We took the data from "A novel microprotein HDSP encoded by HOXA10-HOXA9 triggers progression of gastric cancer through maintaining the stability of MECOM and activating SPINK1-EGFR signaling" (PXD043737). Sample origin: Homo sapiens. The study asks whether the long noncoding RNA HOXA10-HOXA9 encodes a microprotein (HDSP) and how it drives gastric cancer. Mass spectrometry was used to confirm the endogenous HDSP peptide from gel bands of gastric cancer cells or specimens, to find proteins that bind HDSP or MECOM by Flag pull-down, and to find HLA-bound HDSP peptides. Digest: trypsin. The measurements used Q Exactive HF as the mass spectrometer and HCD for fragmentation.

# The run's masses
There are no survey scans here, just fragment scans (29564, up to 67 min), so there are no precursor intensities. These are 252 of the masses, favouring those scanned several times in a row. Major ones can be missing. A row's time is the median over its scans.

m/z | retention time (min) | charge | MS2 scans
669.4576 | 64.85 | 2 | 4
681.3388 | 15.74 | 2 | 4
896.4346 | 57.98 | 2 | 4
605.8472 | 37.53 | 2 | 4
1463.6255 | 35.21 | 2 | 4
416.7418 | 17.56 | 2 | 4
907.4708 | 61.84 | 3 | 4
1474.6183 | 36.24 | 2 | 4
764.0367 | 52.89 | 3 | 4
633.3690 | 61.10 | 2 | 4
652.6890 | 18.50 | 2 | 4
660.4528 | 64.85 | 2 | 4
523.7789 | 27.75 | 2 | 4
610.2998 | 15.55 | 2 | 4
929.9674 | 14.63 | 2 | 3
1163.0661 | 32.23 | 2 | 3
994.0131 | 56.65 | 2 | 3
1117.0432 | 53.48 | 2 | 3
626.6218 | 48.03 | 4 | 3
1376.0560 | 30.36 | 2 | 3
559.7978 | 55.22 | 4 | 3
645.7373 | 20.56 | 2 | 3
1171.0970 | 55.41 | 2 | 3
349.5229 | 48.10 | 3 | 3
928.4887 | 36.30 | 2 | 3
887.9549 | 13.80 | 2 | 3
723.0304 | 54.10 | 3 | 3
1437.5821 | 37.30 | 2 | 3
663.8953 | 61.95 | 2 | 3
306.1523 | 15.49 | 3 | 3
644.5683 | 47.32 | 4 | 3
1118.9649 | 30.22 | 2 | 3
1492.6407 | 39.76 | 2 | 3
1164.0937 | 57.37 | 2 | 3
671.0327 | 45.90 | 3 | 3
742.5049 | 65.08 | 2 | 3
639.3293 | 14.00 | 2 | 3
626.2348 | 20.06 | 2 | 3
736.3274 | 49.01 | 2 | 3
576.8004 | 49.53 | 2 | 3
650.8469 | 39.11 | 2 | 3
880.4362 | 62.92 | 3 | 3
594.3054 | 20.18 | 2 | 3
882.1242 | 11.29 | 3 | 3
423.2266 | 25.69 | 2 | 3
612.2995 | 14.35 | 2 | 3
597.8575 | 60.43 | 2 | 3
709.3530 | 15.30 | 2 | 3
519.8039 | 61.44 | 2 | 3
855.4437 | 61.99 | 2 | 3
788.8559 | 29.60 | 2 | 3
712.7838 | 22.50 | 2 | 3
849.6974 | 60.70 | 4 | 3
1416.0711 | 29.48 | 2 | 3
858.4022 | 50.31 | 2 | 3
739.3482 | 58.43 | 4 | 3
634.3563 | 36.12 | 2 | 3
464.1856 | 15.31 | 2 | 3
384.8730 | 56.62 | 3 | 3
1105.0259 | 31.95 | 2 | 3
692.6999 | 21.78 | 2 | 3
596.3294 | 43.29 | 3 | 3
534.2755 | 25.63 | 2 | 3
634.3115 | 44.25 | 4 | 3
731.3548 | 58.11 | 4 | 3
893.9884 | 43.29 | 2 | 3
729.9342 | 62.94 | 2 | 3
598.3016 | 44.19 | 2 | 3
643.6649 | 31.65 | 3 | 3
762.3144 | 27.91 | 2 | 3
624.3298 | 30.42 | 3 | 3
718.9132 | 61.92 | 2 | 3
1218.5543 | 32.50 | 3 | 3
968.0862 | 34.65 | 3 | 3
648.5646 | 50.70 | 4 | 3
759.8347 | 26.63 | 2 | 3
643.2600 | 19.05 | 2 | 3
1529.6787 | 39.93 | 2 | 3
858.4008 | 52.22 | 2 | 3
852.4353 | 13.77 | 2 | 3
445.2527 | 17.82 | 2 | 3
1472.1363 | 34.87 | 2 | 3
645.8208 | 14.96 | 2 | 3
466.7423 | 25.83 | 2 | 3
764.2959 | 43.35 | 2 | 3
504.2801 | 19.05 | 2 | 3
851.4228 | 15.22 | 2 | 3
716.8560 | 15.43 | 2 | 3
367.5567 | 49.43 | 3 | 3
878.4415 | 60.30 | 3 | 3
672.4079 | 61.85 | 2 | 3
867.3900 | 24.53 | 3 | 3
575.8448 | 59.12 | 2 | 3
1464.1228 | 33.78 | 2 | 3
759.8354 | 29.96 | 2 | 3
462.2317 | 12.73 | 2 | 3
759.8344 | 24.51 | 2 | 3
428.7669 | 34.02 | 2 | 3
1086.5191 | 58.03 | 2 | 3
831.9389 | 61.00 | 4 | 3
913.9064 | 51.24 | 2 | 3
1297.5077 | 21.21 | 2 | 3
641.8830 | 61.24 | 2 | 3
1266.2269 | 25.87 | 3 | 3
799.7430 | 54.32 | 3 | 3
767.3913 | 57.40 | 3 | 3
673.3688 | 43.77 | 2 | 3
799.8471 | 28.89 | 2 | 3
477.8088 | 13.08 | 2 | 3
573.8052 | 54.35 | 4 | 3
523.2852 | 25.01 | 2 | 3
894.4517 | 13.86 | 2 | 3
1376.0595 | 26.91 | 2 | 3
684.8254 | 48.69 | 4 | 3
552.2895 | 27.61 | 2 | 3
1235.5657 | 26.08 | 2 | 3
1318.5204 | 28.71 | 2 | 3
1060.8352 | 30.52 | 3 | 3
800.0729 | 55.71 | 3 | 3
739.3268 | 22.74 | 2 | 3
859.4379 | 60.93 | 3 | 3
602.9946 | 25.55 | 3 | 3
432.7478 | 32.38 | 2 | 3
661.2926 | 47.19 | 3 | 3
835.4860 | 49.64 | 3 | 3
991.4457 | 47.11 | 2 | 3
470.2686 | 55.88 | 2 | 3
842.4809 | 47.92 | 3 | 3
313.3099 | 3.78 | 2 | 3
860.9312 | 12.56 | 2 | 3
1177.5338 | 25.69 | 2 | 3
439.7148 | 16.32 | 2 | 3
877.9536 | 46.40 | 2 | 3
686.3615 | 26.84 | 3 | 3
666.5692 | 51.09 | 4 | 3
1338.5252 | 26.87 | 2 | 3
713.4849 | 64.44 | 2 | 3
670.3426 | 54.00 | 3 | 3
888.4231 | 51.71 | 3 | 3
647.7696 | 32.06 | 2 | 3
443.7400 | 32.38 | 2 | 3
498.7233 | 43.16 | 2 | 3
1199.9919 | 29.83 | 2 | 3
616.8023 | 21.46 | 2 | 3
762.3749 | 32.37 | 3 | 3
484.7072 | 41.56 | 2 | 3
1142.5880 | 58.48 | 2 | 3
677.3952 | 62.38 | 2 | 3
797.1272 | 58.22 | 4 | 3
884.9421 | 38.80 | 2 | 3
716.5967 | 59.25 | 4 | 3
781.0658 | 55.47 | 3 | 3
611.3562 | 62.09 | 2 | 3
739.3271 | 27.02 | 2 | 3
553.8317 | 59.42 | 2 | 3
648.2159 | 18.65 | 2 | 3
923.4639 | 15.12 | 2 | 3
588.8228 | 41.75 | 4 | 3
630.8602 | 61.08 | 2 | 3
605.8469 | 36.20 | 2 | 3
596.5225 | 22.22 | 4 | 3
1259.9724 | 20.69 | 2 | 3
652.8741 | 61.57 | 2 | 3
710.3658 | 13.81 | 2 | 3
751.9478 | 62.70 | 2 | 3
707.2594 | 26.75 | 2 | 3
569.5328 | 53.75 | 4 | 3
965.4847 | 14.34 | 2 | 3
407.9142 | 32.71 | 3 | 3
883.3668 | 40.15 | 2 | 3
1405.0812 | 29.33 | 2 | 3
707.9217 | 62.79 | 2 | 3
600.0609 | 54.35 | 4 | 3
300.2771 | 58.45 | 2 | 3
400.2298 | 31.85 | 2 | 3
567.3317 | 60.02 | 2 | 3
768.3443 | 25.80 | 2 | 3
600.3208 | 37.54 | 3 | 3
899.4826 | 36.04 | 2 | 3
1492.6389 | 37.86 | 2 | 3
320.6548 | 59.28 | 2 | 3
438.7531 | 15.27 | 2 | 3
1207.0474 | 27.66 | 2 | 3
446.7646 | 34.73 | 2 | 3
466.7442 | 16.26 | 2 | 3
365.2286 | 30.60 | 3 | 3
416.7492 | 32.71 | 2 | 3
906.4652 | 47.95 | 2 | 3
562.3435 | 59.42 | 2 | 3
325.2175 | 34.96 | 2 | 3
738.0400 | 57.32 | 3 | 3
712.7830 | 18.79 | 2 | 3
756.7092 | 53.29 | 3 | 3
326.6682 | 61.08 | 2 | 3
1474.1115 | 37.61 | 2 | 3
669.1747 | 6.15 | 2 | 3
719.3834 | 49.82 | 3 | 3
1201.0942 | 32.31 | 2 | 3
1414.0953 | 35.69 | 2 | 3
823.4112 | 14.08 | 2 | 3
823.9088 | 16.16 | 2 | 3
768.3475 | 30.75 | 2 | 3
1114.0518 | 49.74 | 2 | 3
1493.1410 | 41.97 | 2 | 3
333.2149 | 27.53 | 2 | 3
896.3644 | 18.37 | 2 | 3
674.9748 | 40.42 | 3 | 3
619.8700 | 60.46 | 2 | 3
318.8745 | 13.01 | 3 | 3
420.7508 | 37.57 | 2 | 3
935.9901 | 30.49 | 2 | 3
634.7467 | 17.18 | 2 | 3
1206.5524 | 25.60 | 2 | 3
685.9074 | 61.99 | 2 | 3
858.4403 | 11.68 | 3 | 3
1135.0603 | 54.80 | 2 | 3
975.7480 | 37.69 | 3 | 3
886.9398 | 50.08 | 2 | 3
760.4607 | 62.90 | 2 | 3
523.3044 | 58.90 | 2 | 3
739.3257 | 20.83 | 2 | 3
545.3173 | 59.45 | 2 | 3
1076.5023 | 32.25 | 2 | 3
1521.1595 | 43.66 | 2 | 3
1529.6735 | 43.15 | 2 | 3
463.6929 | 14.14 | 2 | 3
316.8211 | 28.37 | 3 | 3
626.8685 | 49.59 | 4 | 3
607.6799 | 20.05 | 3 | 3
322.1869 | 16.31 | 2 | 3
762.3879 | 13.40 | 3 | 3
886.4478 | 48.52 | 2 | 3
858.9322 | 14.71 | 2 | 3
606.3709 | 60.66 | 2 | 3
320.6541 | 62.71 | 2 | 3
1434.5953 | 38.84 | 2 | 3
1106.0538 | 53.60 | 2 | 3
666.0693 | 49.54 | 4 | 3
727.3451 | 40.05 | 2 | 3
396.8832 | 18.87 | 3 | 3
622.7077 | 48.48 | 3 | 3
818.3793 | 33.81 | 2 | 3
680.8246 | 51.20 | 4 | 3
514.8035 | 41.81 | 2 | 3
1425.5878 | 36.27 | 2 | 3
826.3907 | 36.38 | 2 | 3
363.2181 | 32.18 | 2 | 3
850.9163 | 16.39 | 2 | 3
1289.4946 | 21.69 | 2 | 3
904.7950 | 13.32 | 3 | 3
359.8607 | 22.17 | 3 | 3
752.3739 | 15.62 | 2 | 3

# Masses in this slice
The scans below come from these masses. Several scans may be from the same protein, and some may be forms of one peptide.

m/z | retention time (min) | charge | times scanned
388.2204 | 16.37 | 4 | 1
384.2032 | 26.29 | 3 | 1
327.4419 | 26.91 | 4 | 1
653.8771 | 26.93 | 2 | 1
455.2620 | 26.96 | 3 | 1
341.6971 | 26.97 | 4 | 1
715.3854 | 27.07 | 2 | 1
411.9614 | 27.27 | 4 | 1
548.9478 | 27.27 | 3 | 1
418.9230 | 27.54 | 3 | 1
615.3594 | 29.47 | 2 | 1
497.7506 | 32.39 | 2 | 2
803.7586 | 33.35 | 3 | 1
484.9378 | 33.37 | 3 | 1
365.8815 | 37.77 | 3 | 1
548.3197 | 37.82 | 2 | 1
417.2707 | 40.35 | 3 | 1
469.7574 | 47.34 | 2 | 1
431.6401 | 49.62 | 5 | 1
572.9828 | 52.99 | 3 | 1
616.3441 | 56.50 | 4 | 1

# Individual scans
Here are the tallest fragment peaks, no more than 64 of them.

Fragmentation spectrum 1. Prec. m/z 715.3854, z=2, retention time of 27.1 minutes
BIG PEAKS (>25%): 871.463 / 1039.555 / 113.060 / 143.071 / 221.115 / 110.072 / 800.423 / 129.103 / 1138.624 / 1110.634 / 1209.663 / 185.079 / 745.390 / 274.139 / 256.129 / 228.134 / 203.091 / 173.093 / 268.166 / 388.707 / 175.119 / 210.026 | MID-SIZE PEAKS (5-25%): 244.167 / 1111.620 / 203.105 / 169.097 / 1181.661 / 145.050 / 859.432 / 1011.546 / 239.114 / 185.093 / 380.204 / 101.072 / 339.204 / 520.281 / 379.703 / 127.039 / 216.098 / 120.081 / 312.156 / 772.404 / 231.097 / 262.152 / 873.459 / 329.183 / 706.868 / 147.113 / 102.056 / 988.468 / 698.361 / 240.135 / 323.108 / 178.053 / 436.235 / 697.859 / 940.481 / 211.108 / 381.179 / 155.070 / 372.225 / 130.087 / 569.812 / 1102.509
Peptide call: VSVQRTQ[Deamidated]APAVATT (confidence 45%) or VSVQ[Deamidated]RTQAPAVATT (confidence 35%)
Annotation, taking the likeliest candidate:
imm(Q): 101.072
y1-H2O: 102.056
b2-H2O: 169.097
y2-H2O: 203.105
y2: 221.115
internal APA: 240.135
b3-H2O: 268.166
y3-H2O: 274.139
internal APAV: 339.204
b8²⁺: 436.235
b10²⁺: 520.281
b11²⁺: 569.812
p-NH3²⁺: 706.868
b7: 800.423
b8: 871.463
b10: 1039.555
a11: 1110.634
b11: 1138.624
a12: 1181.661
b12: 1209.663

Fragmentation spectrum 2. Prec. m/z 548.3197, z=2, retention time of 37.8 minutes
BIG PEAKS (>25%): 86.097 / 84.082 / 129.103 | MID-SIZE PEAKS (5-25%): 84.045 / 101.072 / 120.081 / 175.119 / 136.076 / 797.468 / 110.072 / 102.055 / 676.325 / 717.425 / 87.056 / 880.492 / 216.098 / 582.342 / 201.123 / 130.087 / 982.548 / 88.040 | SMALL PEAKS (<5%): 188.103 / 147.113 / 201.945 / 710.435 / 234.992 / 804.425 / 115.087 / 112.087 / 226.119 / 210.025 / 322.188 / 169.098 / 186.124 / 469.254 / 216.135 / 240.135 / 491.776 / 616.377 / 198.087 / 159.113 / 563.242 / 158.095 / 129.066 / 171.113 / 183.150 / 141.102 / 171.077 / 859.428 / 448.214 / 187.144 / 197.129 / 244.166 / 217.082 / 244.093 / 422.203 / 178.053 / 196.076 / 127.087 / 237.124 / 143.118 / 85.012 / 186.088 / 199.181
Peptide call: IGQSKIFFR (confidence 99%)
Annotation:
imm(Q-NH3): 84.045
imm(K-NH3): 84.082
imm(L/I): 86.097
imm(Q): 101.072
imm(R-NH3): 112.087
imm(F): 120.081
a2: 143.118
y1-NH3: 158.095
b2: 171.113
y1: 175.119
y2: 322.188
y3: 469.254
y8²⁺: 491.776
y4: 582.342
y5: 710.435
y6: 797.468
y8: 982.548

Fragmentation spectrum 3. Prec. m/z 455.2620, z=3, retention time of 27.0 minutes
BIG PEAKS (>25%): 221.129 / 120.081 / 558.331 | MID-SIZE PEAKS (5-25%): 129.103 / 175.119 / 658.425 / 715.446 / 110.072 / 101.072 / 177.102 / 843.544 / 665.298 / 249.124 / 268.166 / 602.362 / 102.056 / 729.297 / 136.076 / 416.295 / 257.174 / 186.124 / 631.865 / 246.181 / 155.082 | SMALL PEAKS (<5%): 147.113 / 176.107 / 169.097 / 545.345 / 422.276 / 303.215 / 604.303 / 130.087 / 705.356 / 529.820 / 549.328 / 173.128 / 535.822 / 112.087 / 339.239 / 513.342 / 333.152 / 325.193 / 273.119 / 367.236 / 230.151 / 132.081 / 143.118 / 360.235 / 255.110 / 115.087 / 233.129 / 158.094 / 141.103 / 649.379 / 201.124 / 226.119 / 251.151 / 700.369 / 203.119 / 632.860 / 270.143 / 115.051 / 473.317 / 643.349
Peptide call: TFGGGTK[Carbamidomethyl]LEIKR (confidence 30%) or TFGGGTKLEIK[Carbamidomethyl]R (confidence 25%) or TFGGGTKLE[Carbamidomethyl]IKR (confidence 20%)
Annotation, taking the likeliest candidate:
imm(E): 102.056
imm(R-NH3): 112.087
internal GG: 115.051
imm(F): 120.081
y1-NH3: 158.094
y1: 175.119
a2: 221.129
b2: 249.124
internal GGGT: 273.119
y2: 303.215
y3: 416.295
y6²⁺: 422.276
y9²⁺: 529.820
y4: 545.345
y10-H2O²⁺: 549.328
y10²⁺: 558.331
y11²⁺: 631.865
y5: 658.425
y6: 843.544

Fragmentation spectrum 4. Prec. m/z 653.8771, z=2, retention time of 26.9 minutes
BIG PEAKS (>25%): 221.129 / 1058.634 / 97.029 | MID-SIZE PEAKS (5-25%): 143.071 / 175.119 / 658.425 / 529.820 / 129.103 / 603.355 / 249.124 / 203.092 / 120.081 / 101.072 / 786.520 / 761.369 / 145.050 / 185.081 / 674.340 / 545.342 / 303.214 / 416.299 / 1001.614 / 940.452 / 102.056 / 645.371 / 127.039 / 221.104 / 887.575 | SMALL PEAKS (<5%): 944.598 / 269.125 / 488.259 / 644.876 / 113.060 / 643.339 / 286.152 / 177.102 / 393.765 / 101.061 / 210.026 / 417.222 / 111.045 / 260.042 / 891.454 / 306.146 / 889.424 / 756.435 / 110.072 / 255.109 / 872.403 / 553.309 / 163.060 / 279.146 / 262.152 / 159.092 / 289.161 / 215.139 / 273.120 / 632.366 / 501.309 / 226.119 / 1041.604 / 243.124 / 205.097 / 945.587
Peptide call: TFGGGTKLEIKR (confidence 99%)
Annotation:
imm(E): 102.056
imm(F): 120.081
y1: 175.119
internal FG-CO: 177.102
internal FG: 205.097
a2: 221.129
b2: 249.124
internal GGGT: 273.120
y2: 303.214
b3: 306.146
y6²⁺: 393.765
y3: 416.299
y9²⁺: 501.309
y10²⁺: 529.820
y4: 545.342
y11²⁺: 603.355
p-H2O²⁺: 644.876
p-NH3²⁺: 645.371
y5: 658.425
y6: 786.520
y7: 887.575
b9: 891.454
y8: 944.598
y9: 1001.614
y10-NH3: 1041.604
y10: 1058.634
Likely also present: ERPVATGNDEQSWAQNR, 3+, precursor 653.31. Ions: b2 286.152, y2 289.161, y3 417.222, y4 488.259, b5 553.309, y5 674.340, y6 761.369, y7 889.424, b9 940.452

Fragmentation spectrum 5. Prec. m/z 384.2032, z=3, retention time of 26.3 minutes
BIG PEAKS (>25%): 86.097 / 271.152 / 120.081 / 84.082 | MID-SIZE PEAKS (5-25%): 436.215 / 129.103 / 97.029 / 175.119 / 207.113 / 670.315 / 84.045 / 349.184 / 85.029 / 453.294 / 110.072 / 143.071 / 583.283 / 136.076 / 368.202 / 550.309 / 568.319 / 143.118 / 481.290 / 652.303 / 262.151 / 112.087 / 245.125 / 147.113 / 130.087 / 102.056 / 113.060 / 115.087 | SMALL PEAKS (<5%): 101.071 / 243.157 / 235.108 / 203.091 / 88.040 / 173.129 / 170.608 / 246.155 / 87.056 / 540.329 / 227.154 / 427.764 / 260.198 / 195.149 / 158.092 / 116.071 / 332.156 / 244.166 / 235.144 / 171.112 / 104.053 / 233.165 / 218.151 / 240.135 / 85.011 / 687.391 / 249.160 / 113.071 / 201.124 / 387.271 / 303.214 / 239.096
Peptide call: RGGPISFSSSR (confidence 99%)
Annotation:
imm(L/I): 86.097
imm(R-NH3): 112.087
imm(F): 120.081
y1-NH3: 158.092
internal IS-CO: 173.129
y1: 175.119
internal IS: 201.124
internal SF-CO: 207.113
internal SF: 235.108
a3: 243.157
y2-NH3: 245.125
y2: 262.151
b3: 271.152
y3-NH3: 332.156
y3: 349.184
b4: 368.202
y4: 436.215
a5: 453.294
b5: 481.290
a6: 540.329
b6-H2O: 550.309
b6: 568.319
y5: 583.283
y6-H2O: 652.303
y6: 670.315

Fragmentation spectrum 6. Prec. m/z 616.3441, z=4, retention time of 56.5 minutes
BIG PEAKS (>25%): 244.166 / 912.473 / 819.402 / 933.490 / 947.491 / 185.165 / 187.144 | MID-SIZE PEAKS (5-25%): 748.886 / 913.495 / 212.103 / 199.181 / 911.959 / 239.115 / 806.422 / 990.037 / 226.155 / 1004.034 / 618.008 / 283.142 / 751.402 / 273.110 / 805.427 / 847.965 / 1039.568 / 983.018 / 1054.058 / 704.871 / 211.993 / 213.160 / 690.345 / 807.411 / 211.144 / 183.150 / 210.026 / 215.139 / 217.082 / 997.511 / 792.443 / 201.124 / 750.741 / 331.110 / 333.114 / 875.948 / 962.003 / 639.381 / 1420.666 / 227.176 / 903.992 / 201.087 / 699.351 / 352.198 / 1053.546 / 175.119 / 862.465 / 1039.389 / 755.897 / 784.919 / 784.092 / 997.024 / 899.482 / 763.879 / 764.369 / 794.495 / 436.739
Peptide call: IVFQEFRQRYEILTPNAIPK (confidence 90%)
Annotation:
a2: 185.165
b2: 213.160
y2-H2O: 226.155
y2: 244.166
internal PNA: 283.142
y6: 639.381
b11²⁺: 748.886
y18³⁺: 750.741
b12²⁺: 805.427

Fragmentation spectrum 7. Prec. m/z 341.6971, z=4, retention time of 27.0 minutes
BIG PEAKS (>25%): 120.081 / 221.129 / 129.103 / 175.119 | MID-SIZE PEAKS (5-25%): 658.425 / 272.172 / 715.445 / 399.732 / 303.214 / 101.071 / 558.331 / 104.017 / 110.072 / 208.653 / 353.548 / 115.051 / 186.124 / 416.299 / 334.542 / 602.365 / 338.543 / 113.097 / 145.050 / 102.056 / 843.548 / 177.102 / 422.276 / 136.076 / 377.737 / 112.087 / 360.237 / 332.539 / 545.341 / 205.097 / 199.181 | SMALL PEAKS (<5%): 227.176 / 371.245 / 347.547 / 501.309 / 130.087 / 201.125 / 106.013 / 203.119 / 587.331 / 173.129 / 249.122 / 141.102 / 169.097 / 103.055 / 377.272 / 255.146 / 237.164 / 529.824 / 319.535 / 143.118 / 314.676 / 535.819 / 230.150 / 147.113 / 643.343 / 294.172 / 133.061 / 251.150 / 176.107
Compared with scan 4, this peptide measures about 57.02 Da heavier. Shared peaks include that scan's b2, y1, y2, y3, y4 and y5. Moved by the same mass, divided by the ion's charge: that scan's y6 to 843.548, y6²⁺ to 422.276, y9²⁺ to 529.824, y10²⁺ to 558.331.
Peptide call: TFGGGTK[Carbamidomethyl]LEIKR (confidence 60%) or TFGGGTKLE[Carbamidomethyl]IKR (confidence 15%)
Annotation, taking the likeliest candidate:
imm(E): 102.056
imm(R-NH3): 112.087
internal GG: 115.051
imm(F): 120.081
y1: 175.119
internal FG-CO: 177.102
internal FG: 205.097
y3²⁺: 208.653
a2: 221.129
b2: 249.122
y2: 303.214
y8³⁺: 334.542
y9³⁺: 353.548
y3: 416.299
y6²⁺: 422.276
y8²⁺: 501.309
y9²⁺: 529.824
y4: 545.341
y10²⁺: 558.331
y5: 658.425
y6: 843.548

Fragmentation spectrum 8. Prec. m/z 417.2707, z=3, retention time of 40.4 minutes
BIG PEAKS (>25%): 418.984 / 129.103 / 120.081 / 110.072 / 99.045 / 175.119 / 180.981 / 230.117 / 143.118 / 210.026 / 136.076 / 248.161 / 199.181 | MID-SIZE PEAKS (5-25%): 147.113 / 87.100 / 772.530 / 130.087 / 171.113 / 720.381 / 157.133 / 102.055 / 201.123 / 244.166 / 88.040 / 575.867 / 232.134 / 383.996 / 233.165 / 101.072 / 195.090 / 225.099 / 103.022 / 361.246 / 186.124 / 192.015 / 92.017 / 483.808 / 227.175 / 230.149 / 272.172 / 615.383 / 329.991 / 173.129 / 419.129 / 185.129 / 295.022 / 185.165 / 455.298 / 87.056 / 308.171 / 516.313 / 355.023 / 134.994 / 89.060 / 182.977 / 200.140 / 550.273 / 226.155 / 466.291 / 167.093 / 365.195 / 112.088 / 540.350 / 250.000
Peptide call: VALGHGLKLLTK (confidence 99%)
Annotation:
imm(H): 110.072
y1-H2O: 129.103
y1-NH3: 130.087
a2: 143.118
y1: 147.113
b2: 171.113
y2-H2O: 230.149
y2: 248.161
internal LGH: 308.171
y3: 361.246
internal LGHG: 365.195
y8²⁺: 455.298
y9²⁺: 483.808
y10²⁺: 540.350
y11²⁺: 575.867
y7: 772.530

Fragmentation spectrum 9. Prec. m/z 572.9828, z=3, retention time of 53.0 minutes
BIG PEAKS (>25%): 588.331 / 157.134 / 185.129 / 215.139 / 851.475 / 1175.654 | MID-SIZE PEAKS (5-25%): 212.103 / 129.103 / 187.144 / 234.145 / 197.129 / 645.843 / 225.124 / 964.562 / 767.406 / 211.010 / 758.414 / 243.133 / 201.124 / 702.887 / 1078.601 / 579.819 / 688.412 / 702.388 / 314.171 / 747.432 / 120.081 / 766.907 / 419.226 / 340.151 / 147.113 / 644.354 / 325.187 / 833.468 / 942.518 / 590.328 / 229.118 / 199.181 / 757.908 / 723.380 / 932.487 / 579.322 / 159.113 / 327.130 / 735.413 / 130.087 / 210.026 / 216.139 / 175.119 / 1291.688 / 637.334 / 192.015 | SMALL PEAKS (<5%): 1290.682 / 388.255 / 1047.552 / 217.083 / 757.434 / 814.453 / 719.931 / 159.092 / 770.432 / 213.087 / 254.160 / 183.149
Peptide call: ALELDPNLYRIGQSK (confidence 99%)
Annotation:
y1-H2O: 129.103
y1-NH3: 130.087
y1: 147.113
a2: 157.134
b2: 185.129
internal LD-CO: 201.124
internal PN: 212.103
internal DP: 213.087
internal LE-CO: 215.139
internal LE-H2O: 225.124
internal LD: 229.118
y2: 234.145
internal LE: 243.133
b3: 314.171
internal PNL: 325.187
internal DPN: 327.130
y4: 419.226
y10-H2O²⁺: 579.322
y10-NH3²⁺: 579.819
y10²⁺: 588.331
y11-NH3²⁺: 637.334
internal PNLYR: 644.354
y11²⁺: 645.843
y6: 688.412
y12²⁺: 702.388
y12²⁺ isotope: 702.887
internal PNLYRI: 757.434
y13-H2O²⁺: 757.908
y13²⁺: 766.907
y13²⁺ isotope: 767.406
y7-H2O: 833.468
y7: 851.475
y8: 964.562
y9: 1078.601
y10: 1175.654
y11: 1290.682
y11 isotope: 1291.688

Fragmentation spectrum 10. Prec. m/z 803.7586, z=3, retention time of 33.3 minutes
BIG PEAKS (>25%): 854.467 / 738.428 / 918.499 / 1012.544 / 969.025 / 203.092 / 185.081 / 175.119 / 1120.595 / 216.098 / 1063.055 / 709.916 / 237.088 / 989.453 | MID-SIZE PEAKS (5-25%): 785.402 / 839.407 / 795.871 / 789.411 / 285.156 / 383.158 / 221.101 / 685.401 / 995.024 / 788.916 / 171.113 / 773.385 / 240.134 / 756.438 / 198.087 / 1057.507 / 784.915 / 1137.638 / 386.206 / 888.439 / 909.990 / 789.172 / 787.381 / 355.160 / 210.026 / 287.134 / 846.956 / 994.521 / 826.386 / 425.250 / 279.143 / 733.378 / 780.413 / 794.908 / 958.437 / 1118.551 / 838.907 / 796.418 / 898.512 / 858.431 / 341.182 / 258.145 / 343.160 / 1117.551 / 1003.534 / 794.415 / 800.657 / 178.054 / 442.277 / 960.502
Peptide call: unidentified

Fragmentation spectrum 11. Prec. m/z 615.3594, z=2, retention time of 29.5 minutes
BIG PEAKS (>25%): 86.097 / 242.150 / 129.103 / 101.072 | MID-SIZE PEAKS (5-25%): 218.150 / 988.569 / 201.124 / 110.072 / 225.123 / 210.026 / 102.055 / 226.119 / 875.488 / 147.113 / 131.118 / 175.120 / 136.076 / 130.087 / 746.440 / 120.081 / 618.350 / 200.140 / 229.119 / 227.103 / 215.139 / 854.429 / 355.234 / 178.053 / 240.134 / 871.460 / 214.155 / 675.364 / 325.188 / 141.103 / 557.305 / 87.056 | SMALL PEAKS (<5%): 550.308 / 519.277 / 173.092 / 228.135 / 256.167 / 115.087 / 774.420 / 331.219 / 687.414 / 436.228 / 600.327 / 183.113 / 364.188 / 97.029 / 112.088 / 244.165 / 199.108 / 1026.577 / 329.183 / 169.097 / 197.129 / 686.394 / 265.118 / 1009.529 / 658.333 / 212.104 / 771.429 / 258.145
Peptide call: LQLEKVTAEAK (confidence 99%)
Annotation:
imm(L/I): 86.097
imm(Q): 101.072
imm(E): 102.055
y1-H2O: 129.103
y1-NH3: 130.087
y1: 147.113
internal TA: 173.092
y2-H2O: 200.140
y2-NH3: 201.124
a2: 214.155
y2: 218.150
b2-NH3: 225.123
internal EK-H2O: 240.134
b2: 242.150
internal EK: 258.145
y3-H2O: 329.183
b3: 355.234
y5: 519.277
y10-NH3²⁺: 550.308
y6: 618.350
y7: 746.440
y8: 875.488
y9: 988.569

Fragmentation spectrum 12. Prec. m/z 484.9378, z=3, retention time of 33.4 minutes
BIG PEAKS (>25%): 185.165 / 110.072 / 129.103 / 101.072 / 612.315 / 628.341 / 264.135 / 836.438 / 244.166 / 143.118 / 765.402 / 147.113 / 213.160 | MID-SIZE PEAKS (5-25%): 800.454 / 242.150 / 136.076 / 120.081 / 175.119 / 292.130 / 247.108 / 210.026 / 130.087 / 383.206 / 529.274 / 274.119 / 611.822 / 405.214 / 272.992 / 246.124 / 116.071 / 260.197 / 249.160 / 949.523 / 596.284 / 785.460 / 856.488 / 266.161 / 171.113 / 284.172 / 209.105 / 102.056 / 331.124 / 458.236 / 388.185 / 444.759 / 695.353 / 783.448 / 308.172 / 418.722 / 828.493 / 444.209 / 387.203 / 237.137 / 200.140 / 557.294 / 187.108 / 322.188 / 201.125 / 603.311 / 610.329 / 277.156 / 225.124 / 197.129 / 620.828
Peptide call: VIQYLAHVASSHK (confidence 99%)
Annotation:
imm(Q): 101.072
imm(H): 110.072
y1-H2O: 129.103
y1-NH3: 130.087
imm(Y): 136.076
internal VA-CO: 143.118
y1: 147.113
internal VA: 171.113
a2: 185.165
internal AH: 209.105
b2: 213.160
internal HV: 237.137
internal IQ: 242.150
internal YL-CO: 249.160
internal QY-CO: 264.135
y2-H2O: 266.161
internal YL: 277.156
y2: 284.172
internal QY: 292.130
internal AHV: 308.172
internal LAH: 322.188
y7²⁺: 383.206
internal IQY: 405.214
y8²⁺: 418.722
y4: 458.236
y5: 529.274
y6-H2O: 610.329
y11-H2O²⁺: 611.822
y11-NH3²⁺: 612.315
y11²⁺: 620.828
y6: 628.341
y7: 765.402
y8: 836.438
y9: 949.523

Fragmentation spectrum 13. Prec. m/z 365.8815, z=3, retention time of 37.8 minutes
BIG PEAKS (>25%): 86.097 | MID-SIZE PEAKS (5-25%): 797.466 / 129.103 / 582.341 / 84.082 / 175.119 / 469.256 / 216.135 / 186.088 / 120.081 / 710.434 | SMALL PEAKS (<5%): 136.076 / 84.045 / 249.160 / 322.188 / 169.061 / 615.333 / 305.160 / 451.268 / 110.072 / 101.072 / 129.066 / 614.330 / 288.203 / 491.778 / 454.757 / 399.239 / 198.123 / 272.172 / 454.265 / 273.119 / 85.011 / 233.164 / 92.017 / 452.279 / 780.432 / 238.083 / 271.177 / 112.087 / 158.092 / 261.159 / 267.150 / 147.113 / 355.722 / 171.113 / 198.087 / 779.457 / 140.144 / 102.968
The same neutral mass as scan 2, at another charge and at about the same time. Shared peaks include that scan's b2, y1, y2, y3, y4, y5, y6 and y8²⁺.
Peptide call: IGQSKIFFR (confidence 99%)
Annotation:
imm(Q-NH3): 84.045
imm(K-NH3): 84.082
imm(L/I): 86.097
imm(Q): 101.072
imm(R-NH3): 112.087
imm(F): 120.081
y1-NH3: 158.092
b2: 171.113
y1: 175.119
internal GQ: 186.088
internal SK-H2O: 198.123
internal SK: 216.135
internal IF-CO: 233.164
internal IF: 261.159
a3: 271.177
internal GQS: 273.119
y2-NH3: 305.160
y2: 322.188
y5²⁺: 355.722
y6²⁺: 399.239
y7-H2O²⁺: 454.265
y7-NH3²⁺: 454.757
y3: 469.256
y8²⁺: 491.778
y4: 582.341
y5: 710.434
y6-H2O: 779.457
y6: 797.466

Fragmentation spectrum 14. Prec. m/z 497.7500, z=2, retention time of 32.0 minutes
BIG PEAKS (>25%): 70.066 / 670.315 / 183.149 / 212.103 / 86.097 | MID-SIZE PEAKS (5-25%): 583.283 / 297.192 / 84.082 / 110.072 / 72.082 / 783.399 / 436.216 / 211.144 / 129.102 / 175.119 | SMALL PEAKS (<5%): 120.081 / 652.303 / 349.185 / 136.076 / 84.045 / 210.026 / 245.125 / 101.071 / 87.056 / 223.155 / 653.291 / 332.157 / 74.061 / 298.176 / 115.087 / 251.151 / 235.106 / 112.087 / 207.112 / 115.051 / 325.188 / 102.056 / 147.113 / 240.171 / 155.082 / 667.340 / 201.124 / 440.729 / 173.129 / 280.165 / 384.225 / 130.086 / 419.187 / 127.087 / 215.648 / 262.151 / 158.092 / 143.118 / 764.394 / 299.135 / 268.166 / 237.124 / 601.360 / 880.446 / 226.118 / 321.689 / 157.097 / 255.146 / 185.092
Against scan 5, the neutral mass is about 156.10 Da lighter. Shared peaks include scan 5's y1, y2, y3, y4, y5 and y6. Shifted by that mass: scan 5's b3 to 115.051 (b2 here), b4 to 212.103 (b3 here), b5 to 325.188 (b4 here).
Peptide call: GGPISFSSSR (confidence 99%)
Annotation:
imm(P): 70.066
imm(L/I): 86.097
a2: 87.056
imm(R-NH3): 112.087
b2: 115.051
imm(F): 120.081
internal GP-CO: 127.087
internal GP: 155.082
y1-NH3: 158.092
internal IS-CO: 173.129
y1: 175.119
internal PI-CO: 183.149
internal IS: 201.124
internal SF-CO: 207.112
internal PI: 211.144
b3: 212.103
internal SF: 235.106
y2-NH3: 245.125
y2: 262.151
internal GPI: 268.166
internal PIS-H2O: 280.165
a4: 297.192
internal PIS: 298.176
b4: 325.188
y3-NH3: 332.157
y3: 349.185
y4-NH3: 419.187
y4: 436.216
y8²⁺: 440.729
y5: 583.283
y6-H2O: 652.303
y6-NH3: 653.291
y6: 670.315
y7: 783.399
y8: 880.446

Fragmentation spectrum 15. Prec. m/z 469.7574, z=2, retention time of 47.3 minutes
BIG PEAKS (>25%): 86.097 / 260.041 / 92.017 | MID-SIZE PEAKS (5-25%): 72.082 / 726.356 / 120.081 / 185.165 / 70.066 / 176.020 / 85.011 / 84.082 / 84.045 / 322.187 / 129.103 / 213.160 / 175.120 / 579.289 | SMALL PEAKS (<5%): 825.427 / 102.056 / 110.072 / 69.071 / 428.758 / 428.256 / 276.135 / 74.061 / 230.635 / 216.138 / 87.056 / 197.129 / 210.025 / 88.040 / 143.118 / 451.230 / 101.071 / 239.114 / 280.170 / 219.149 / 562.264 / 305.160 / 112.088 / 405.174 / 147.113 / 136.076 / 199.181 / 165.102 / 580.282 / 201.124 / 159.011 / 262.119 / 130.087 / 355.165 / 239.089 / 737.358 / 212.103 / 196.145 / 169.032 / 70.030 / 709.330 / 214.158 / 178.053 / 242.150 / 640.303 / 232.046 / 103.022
Peptide call: IVFQEFR (confidence 99%)
Annotation:
imm(V): 72.082
imm(E-H2O): 84.045
imm(L/I): 86.097
imm(Q): 101.071
imm(E): 102.056
imm(R-NH3): 112.088
imm(F): 120.081
y1: 175.120
a2: 185.165
b2: 213.160
internal FQ: 276.135
y2-NH3: 305.160
y2: 322.187
y5-NH3²⁺: 355.165
internal FQE: 405.174
y3: 451.230
y4-NH3: 562.264
y4: 579.289
y5-NH3: 709.330
y5: 726.356
y6: 825.427

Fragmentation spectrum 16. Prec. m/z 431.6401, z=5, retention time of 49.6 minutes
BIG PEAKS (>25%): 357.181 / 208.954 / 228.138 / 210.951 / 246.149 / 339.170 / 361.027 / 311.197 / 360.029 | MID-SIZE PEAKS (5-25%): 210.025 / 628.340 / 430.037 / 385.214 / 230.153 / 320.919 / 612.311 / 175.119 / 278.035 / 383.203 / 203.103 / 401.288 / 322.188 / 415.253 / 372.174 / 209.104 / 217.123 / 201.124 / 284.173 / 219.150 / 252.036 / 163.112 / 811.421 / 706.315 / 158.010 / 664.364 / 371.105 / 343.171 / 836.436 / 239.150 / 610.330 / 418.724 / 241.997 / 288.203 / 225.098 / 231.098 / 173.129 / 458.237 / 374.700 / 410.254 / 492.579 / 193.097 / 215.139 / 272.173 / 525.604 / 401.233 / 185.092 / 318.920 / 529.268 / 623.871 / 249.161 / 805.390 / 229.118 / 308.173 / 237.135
Relative to scan 12, this peptide measures about 701.37 Da heavier. Recurring here: scan 12's y2, y4, y5, y6, y7²⁺, y8 and y8²⁺.
Peptide call: TENTKKVIQYLAHVASSHK (confidence 90%)
Annotation:
a2: 203.103
b2: 231.098
y2: 284.173
y7²⁺: 383.203
b7²⁺: 401.233
y8²⁺: 418.724
y4: 458.237
y5: 529.268
y6-H2O: 610.330
y11-NH3²⁺: 612.311
y6: 628.340
y8: 836.436

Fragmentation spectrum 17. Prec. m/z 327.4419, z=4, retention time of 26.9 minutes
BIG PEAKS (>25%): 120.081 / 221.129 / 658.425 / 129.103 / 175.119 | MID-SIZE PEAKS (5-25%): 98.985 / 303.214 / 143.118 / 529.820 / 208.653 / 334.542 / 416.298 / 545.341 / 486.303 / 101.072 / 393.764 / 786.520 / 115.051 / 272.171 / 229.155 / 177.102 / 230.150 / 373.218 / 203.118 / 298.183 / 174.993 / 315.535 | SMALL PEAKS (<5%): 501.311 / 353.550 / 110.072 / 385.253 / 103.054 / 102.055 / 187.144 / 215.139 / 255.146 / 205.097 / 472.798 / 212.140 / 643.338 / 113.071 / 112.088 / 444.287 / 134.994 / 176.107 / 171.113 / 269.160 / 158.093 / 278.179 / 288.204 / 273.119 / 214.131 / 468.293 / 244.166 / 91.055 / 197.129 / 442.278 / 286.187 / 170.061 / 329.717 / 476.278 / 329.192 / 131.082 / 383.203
Same neutral mass as scan 4, in a different charge state and at about the same time. Recurring here: that scan's y2, y3, y4, y5, y6, y6²⁺, y9²⁺ and y10²⁺.
Peptide call: TFGGGTKLEIKR (confidence 99%)
Annotation:
imm(E): 102.055
imm(R-NH3): 112.088
internal GG: 115.051
imm(F): 120.081
y1-NH3: 158.093
y1: 175.119
internal FG-CO: 177.102
internal FG: 205.097
y3²⁺: 208.653
internal TK-H2O: 212.140
a2: 221.129
internal TK: 230.150
internal GGGT: 273.119
y2-NH3: 286.187
y2: 303.214
y8³⁺: 315.535
y5²⁺: 329.717
y9³⁺: 334.542
y10³⁺: 353.550
y6-NH3²⁺: 385.253
y6²⁺: 393.764
y3: 416.298
y7²⁺: 444.287
y8²⁺: 472.798
y9²⁺: 501.311
y10²⁺: 529.820
y4: 545.341
y5: 658.425
y6: 786.520

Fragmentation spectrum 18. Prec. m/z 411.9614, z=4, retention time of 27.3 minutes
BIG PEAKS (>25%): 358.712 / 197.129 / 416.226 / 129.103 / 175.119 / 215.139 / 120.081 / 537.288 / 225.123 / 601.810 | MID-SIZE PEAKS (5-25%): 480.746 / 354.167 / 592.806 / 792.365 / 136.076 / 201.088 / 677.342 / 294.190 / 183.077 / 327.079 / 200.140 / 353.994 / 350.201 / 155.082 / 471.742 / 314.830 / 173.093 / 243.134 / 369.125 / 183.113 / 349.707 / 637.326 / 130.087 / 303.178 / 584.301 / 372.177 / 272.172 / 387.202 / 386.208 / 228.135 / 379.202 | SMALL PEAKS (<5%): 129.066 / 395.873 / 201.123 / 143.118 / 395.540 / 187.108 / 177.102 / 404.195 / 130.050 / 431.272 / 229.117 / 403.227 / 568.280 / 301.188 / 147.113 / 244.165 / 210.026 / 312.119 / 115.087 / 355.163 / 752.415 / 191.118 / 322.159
Peptide call: ELEAELEDERKQR (confidence 99%)
Annotation:
internal EA-CO: 173.093
y1: 175.119
internal EA-H2O: 183.077
internal EA: 201.088
a2: 215.139
b2-H2O: 225.123
b2: 243.134
y4²⁺: 294.190
y2: 303.178
y5-H2O²⁺: 349.707
y5-NH3²⁺: 350.201
b3-H2O: 354.167
y5²⁺: 358.712
b3: 372.177
y6²⁺: 416.226
y3: 431.272
y7-H2O²⁺: 471.742
y7²⁺: 480.746
y8²⁺: 537.288
y9-H2O²⁺: 592.806
y9²⁺: 601.810
y10²⁺: 637.326

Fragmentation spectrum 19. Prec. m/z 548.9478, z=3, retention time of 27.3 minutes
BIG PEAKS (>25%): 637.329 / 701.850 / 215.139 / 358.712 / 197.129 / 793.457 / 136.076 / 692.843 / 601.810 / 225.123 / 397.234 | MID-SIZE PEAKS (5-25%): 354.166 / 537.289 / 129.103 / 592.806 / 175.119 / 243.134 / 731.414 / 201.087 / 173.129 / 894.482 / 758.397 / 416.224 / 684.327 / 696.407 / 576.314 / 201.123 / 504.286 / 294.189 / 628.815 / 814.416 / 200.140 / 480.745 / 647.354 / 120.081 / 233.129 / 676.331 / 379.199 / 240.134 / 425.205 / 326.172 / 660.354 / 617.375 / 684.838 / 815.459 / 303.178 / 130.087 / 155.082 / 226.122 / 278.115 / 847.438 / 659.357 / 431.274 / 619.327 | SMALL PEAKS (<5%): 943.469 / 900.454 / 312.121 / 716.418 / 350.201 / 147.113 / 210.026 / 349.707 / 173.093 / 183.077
The same neutral mass as scan 18, at another charge and at about the same time. Shared peaks include that scan's y3, y4²⁺, y5²⁺, y6²⁺, y7²⁺, y8²⁺, y9²⁺ and y10²⁺.
Peptide call: ELEAELEDERKQR (confidence 99%)
Annotation:
internal EA-CO: 173.093
y1: 175.119
internal EA-H2O: 183.077
internal EA: 201.087
a2: 215.139
b2-H2O: 225.123
b2: 243.134
y4²⁺: 294.189
y2: 303.178
y5-H2O²⁺: 349.707
y5-NH3²⁺: 350.201
b3-H2O: 354.166
y5²⁺: 358.712
y6²⁺: 416.224
b4-H2O: 425.205
y3: 431.274
y7²⁺: 480.745
y8²⁺: 537.289
y9-H2O²⁺: 592.806
y9²⁺: 601.810
y10-NH3²⁺: 628.815
y10²⁺: 637.329
y11-H2O²⁺: 692.843
y11²⁺: 701.850
y5: 716.418
y12²⁺: 758.397
y6-NH3: 814.416
Likely also present: SLYNLGGSKR, 2+, precursor 547.80. Ions: b2 201.123, y5 504.286, y6 617.375, y7 731.414, y8 894.482

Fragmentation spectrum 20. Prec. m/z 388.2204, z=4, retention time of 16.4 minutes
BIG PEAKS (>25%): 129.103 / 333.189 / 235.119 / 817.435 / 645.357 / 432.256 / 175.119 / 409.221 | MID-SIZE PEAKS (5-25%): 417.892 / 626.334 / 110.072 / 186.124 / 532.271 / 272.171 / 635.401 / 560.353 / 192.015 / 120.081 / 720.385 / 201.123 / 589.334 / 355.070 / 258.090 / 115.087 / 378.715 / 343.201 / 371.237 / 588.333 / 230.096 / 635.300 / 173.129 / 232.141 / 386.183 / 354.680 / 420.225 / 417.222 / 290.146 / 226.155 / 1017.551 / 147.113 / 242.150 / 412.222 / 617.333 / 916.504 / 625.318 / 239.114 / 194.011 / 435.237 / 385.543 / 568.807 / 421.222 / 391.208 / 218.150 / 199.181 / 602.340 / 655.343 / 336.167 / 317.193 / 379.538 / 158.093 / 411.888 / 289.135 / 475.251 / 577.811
Peptide call: IGKPHTVPC[Carbamidomethyl]KVTGR (confidence 99%)
Annotation:
imm(H): 110.072
y1-NH3: 158.093
y1: 175.119
y2: 232.141
y3: 333.189
internal PHT: 336.167
y10³⁺: 385.543
internal PC[Carbamidomethyl]K: 386.183
y7²⁺: 409.221
y11³⁺: 417.892
y4: 432.256
internal PHTV: 435.237
y5: 560.353
y10-H2O²⁺: 568.807
y10²⁺: 577.811
y11²⁺: 626.334
y6: 720.385
y7: 817.435
y8: 916.504
y9: 1017.551

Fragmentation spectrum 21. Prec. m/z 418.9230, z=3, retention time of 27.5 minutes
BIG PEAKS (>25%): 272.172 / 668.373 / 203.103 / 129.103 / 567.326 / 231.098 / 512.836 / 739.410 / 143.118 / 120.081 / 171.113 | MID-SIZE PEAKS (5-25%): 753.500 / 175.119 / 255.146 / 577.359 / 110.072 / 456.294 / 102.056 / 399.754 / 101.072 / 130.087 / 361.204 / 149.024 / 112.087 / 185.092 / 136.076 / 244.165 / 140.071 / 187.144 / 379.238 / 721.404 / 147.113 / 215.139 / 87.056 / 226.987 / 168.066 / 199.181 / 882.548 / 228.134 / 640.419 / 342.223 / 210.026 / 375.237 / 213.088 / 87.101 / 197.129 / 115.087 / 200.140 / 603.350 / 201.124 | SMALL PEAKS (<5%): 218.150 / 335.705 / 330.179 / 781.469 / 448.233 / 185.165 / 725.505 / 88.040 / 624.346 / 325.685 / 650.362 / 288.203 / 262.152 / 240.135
Peptide call: TELIKRIEPR (confidence 99%)
Annotation:
imm(E): 102.056
imm(R-NH3): 112.087
y1: 175.119
a2: 203.103
b2-H2O: 213.088
b2: 231.098
y2-NH3: 255.146
y2: 272.172
y5²⁺: 335.705
y8³⁺: 342.223
y6²⁺: 399.754
y7²⁺: 456.294
y8²⁺: 512.836
y9²⁺: 577.359
y6-NH3: 781.469

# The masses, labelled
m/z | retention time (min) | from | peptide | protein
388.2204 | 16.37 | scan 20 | IGKPHTVPC[Carbamidomethyl]KVTGR | RPS2
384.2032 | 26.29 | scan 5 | RGGPISFSSSR | MYH10
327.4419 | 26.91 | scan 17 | TFGGGTKLEIKR | -
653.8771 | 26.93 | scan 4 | TFGGGTKLEIKR | -
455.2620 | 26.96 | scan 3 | TFGGGTK[Carbamidomethyl]LEIKR (only a guess) | -
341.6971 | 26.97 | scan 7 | TFGGGTK[Carbamidomethyl]LEIKR (uncertain) | -
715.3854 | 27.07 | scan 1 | VSVQRTQ[Deamidated]APAVATT (only a guess) | RPS2, if the peptide is right
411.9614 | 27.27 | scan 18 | ELEAELEDERKQR | MYH10
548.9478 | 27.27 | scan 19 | ELEAELEDERKQR | MYH10
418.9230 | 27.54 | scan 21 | TELIKRIEPR | -
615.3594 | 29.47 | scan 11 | LQLEKVTAEAK | MYH10 (or a close relative)
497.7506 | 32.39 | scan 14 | GGPISFSSSR | MYH10
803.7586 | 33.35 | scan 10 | unknown | -
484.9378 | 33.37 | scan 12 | VIQYLAHVASSHK | MYH10
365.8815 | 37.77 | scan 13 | IGQSKIFFR | MYH10 (or a close relative)
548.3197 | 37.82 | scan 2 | IGQSKIFFR | MYH10 (or a close relative)
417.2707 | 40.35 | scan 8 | VALGHGLKLLTK | SSRP1
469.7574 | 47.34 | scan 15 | IVFQEFR | MYH10 (or a close relative)
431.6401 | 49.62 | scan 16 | TENTKKVIQYLAHVASSHK | MYH10
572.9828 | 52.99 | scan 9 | ALELDPNLYRIGQSK | MYH10 (or a close relative)
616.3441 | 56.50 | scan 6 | IVFQEFRQRYEILTPNAIPK | MYH10

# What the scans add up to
- Scans 2, 5, 6, 9, 11, 12, 13, 14, 15, 16, 18 and 19: 10 peptides of Myosin-10 (MYH10, P35580). These scans cover residues 185-203, 719-738, 753-771, 969-979, 1600-1612 and 1930-1940 of its 1976 residues. 4 of the peptides could also come from a close relative.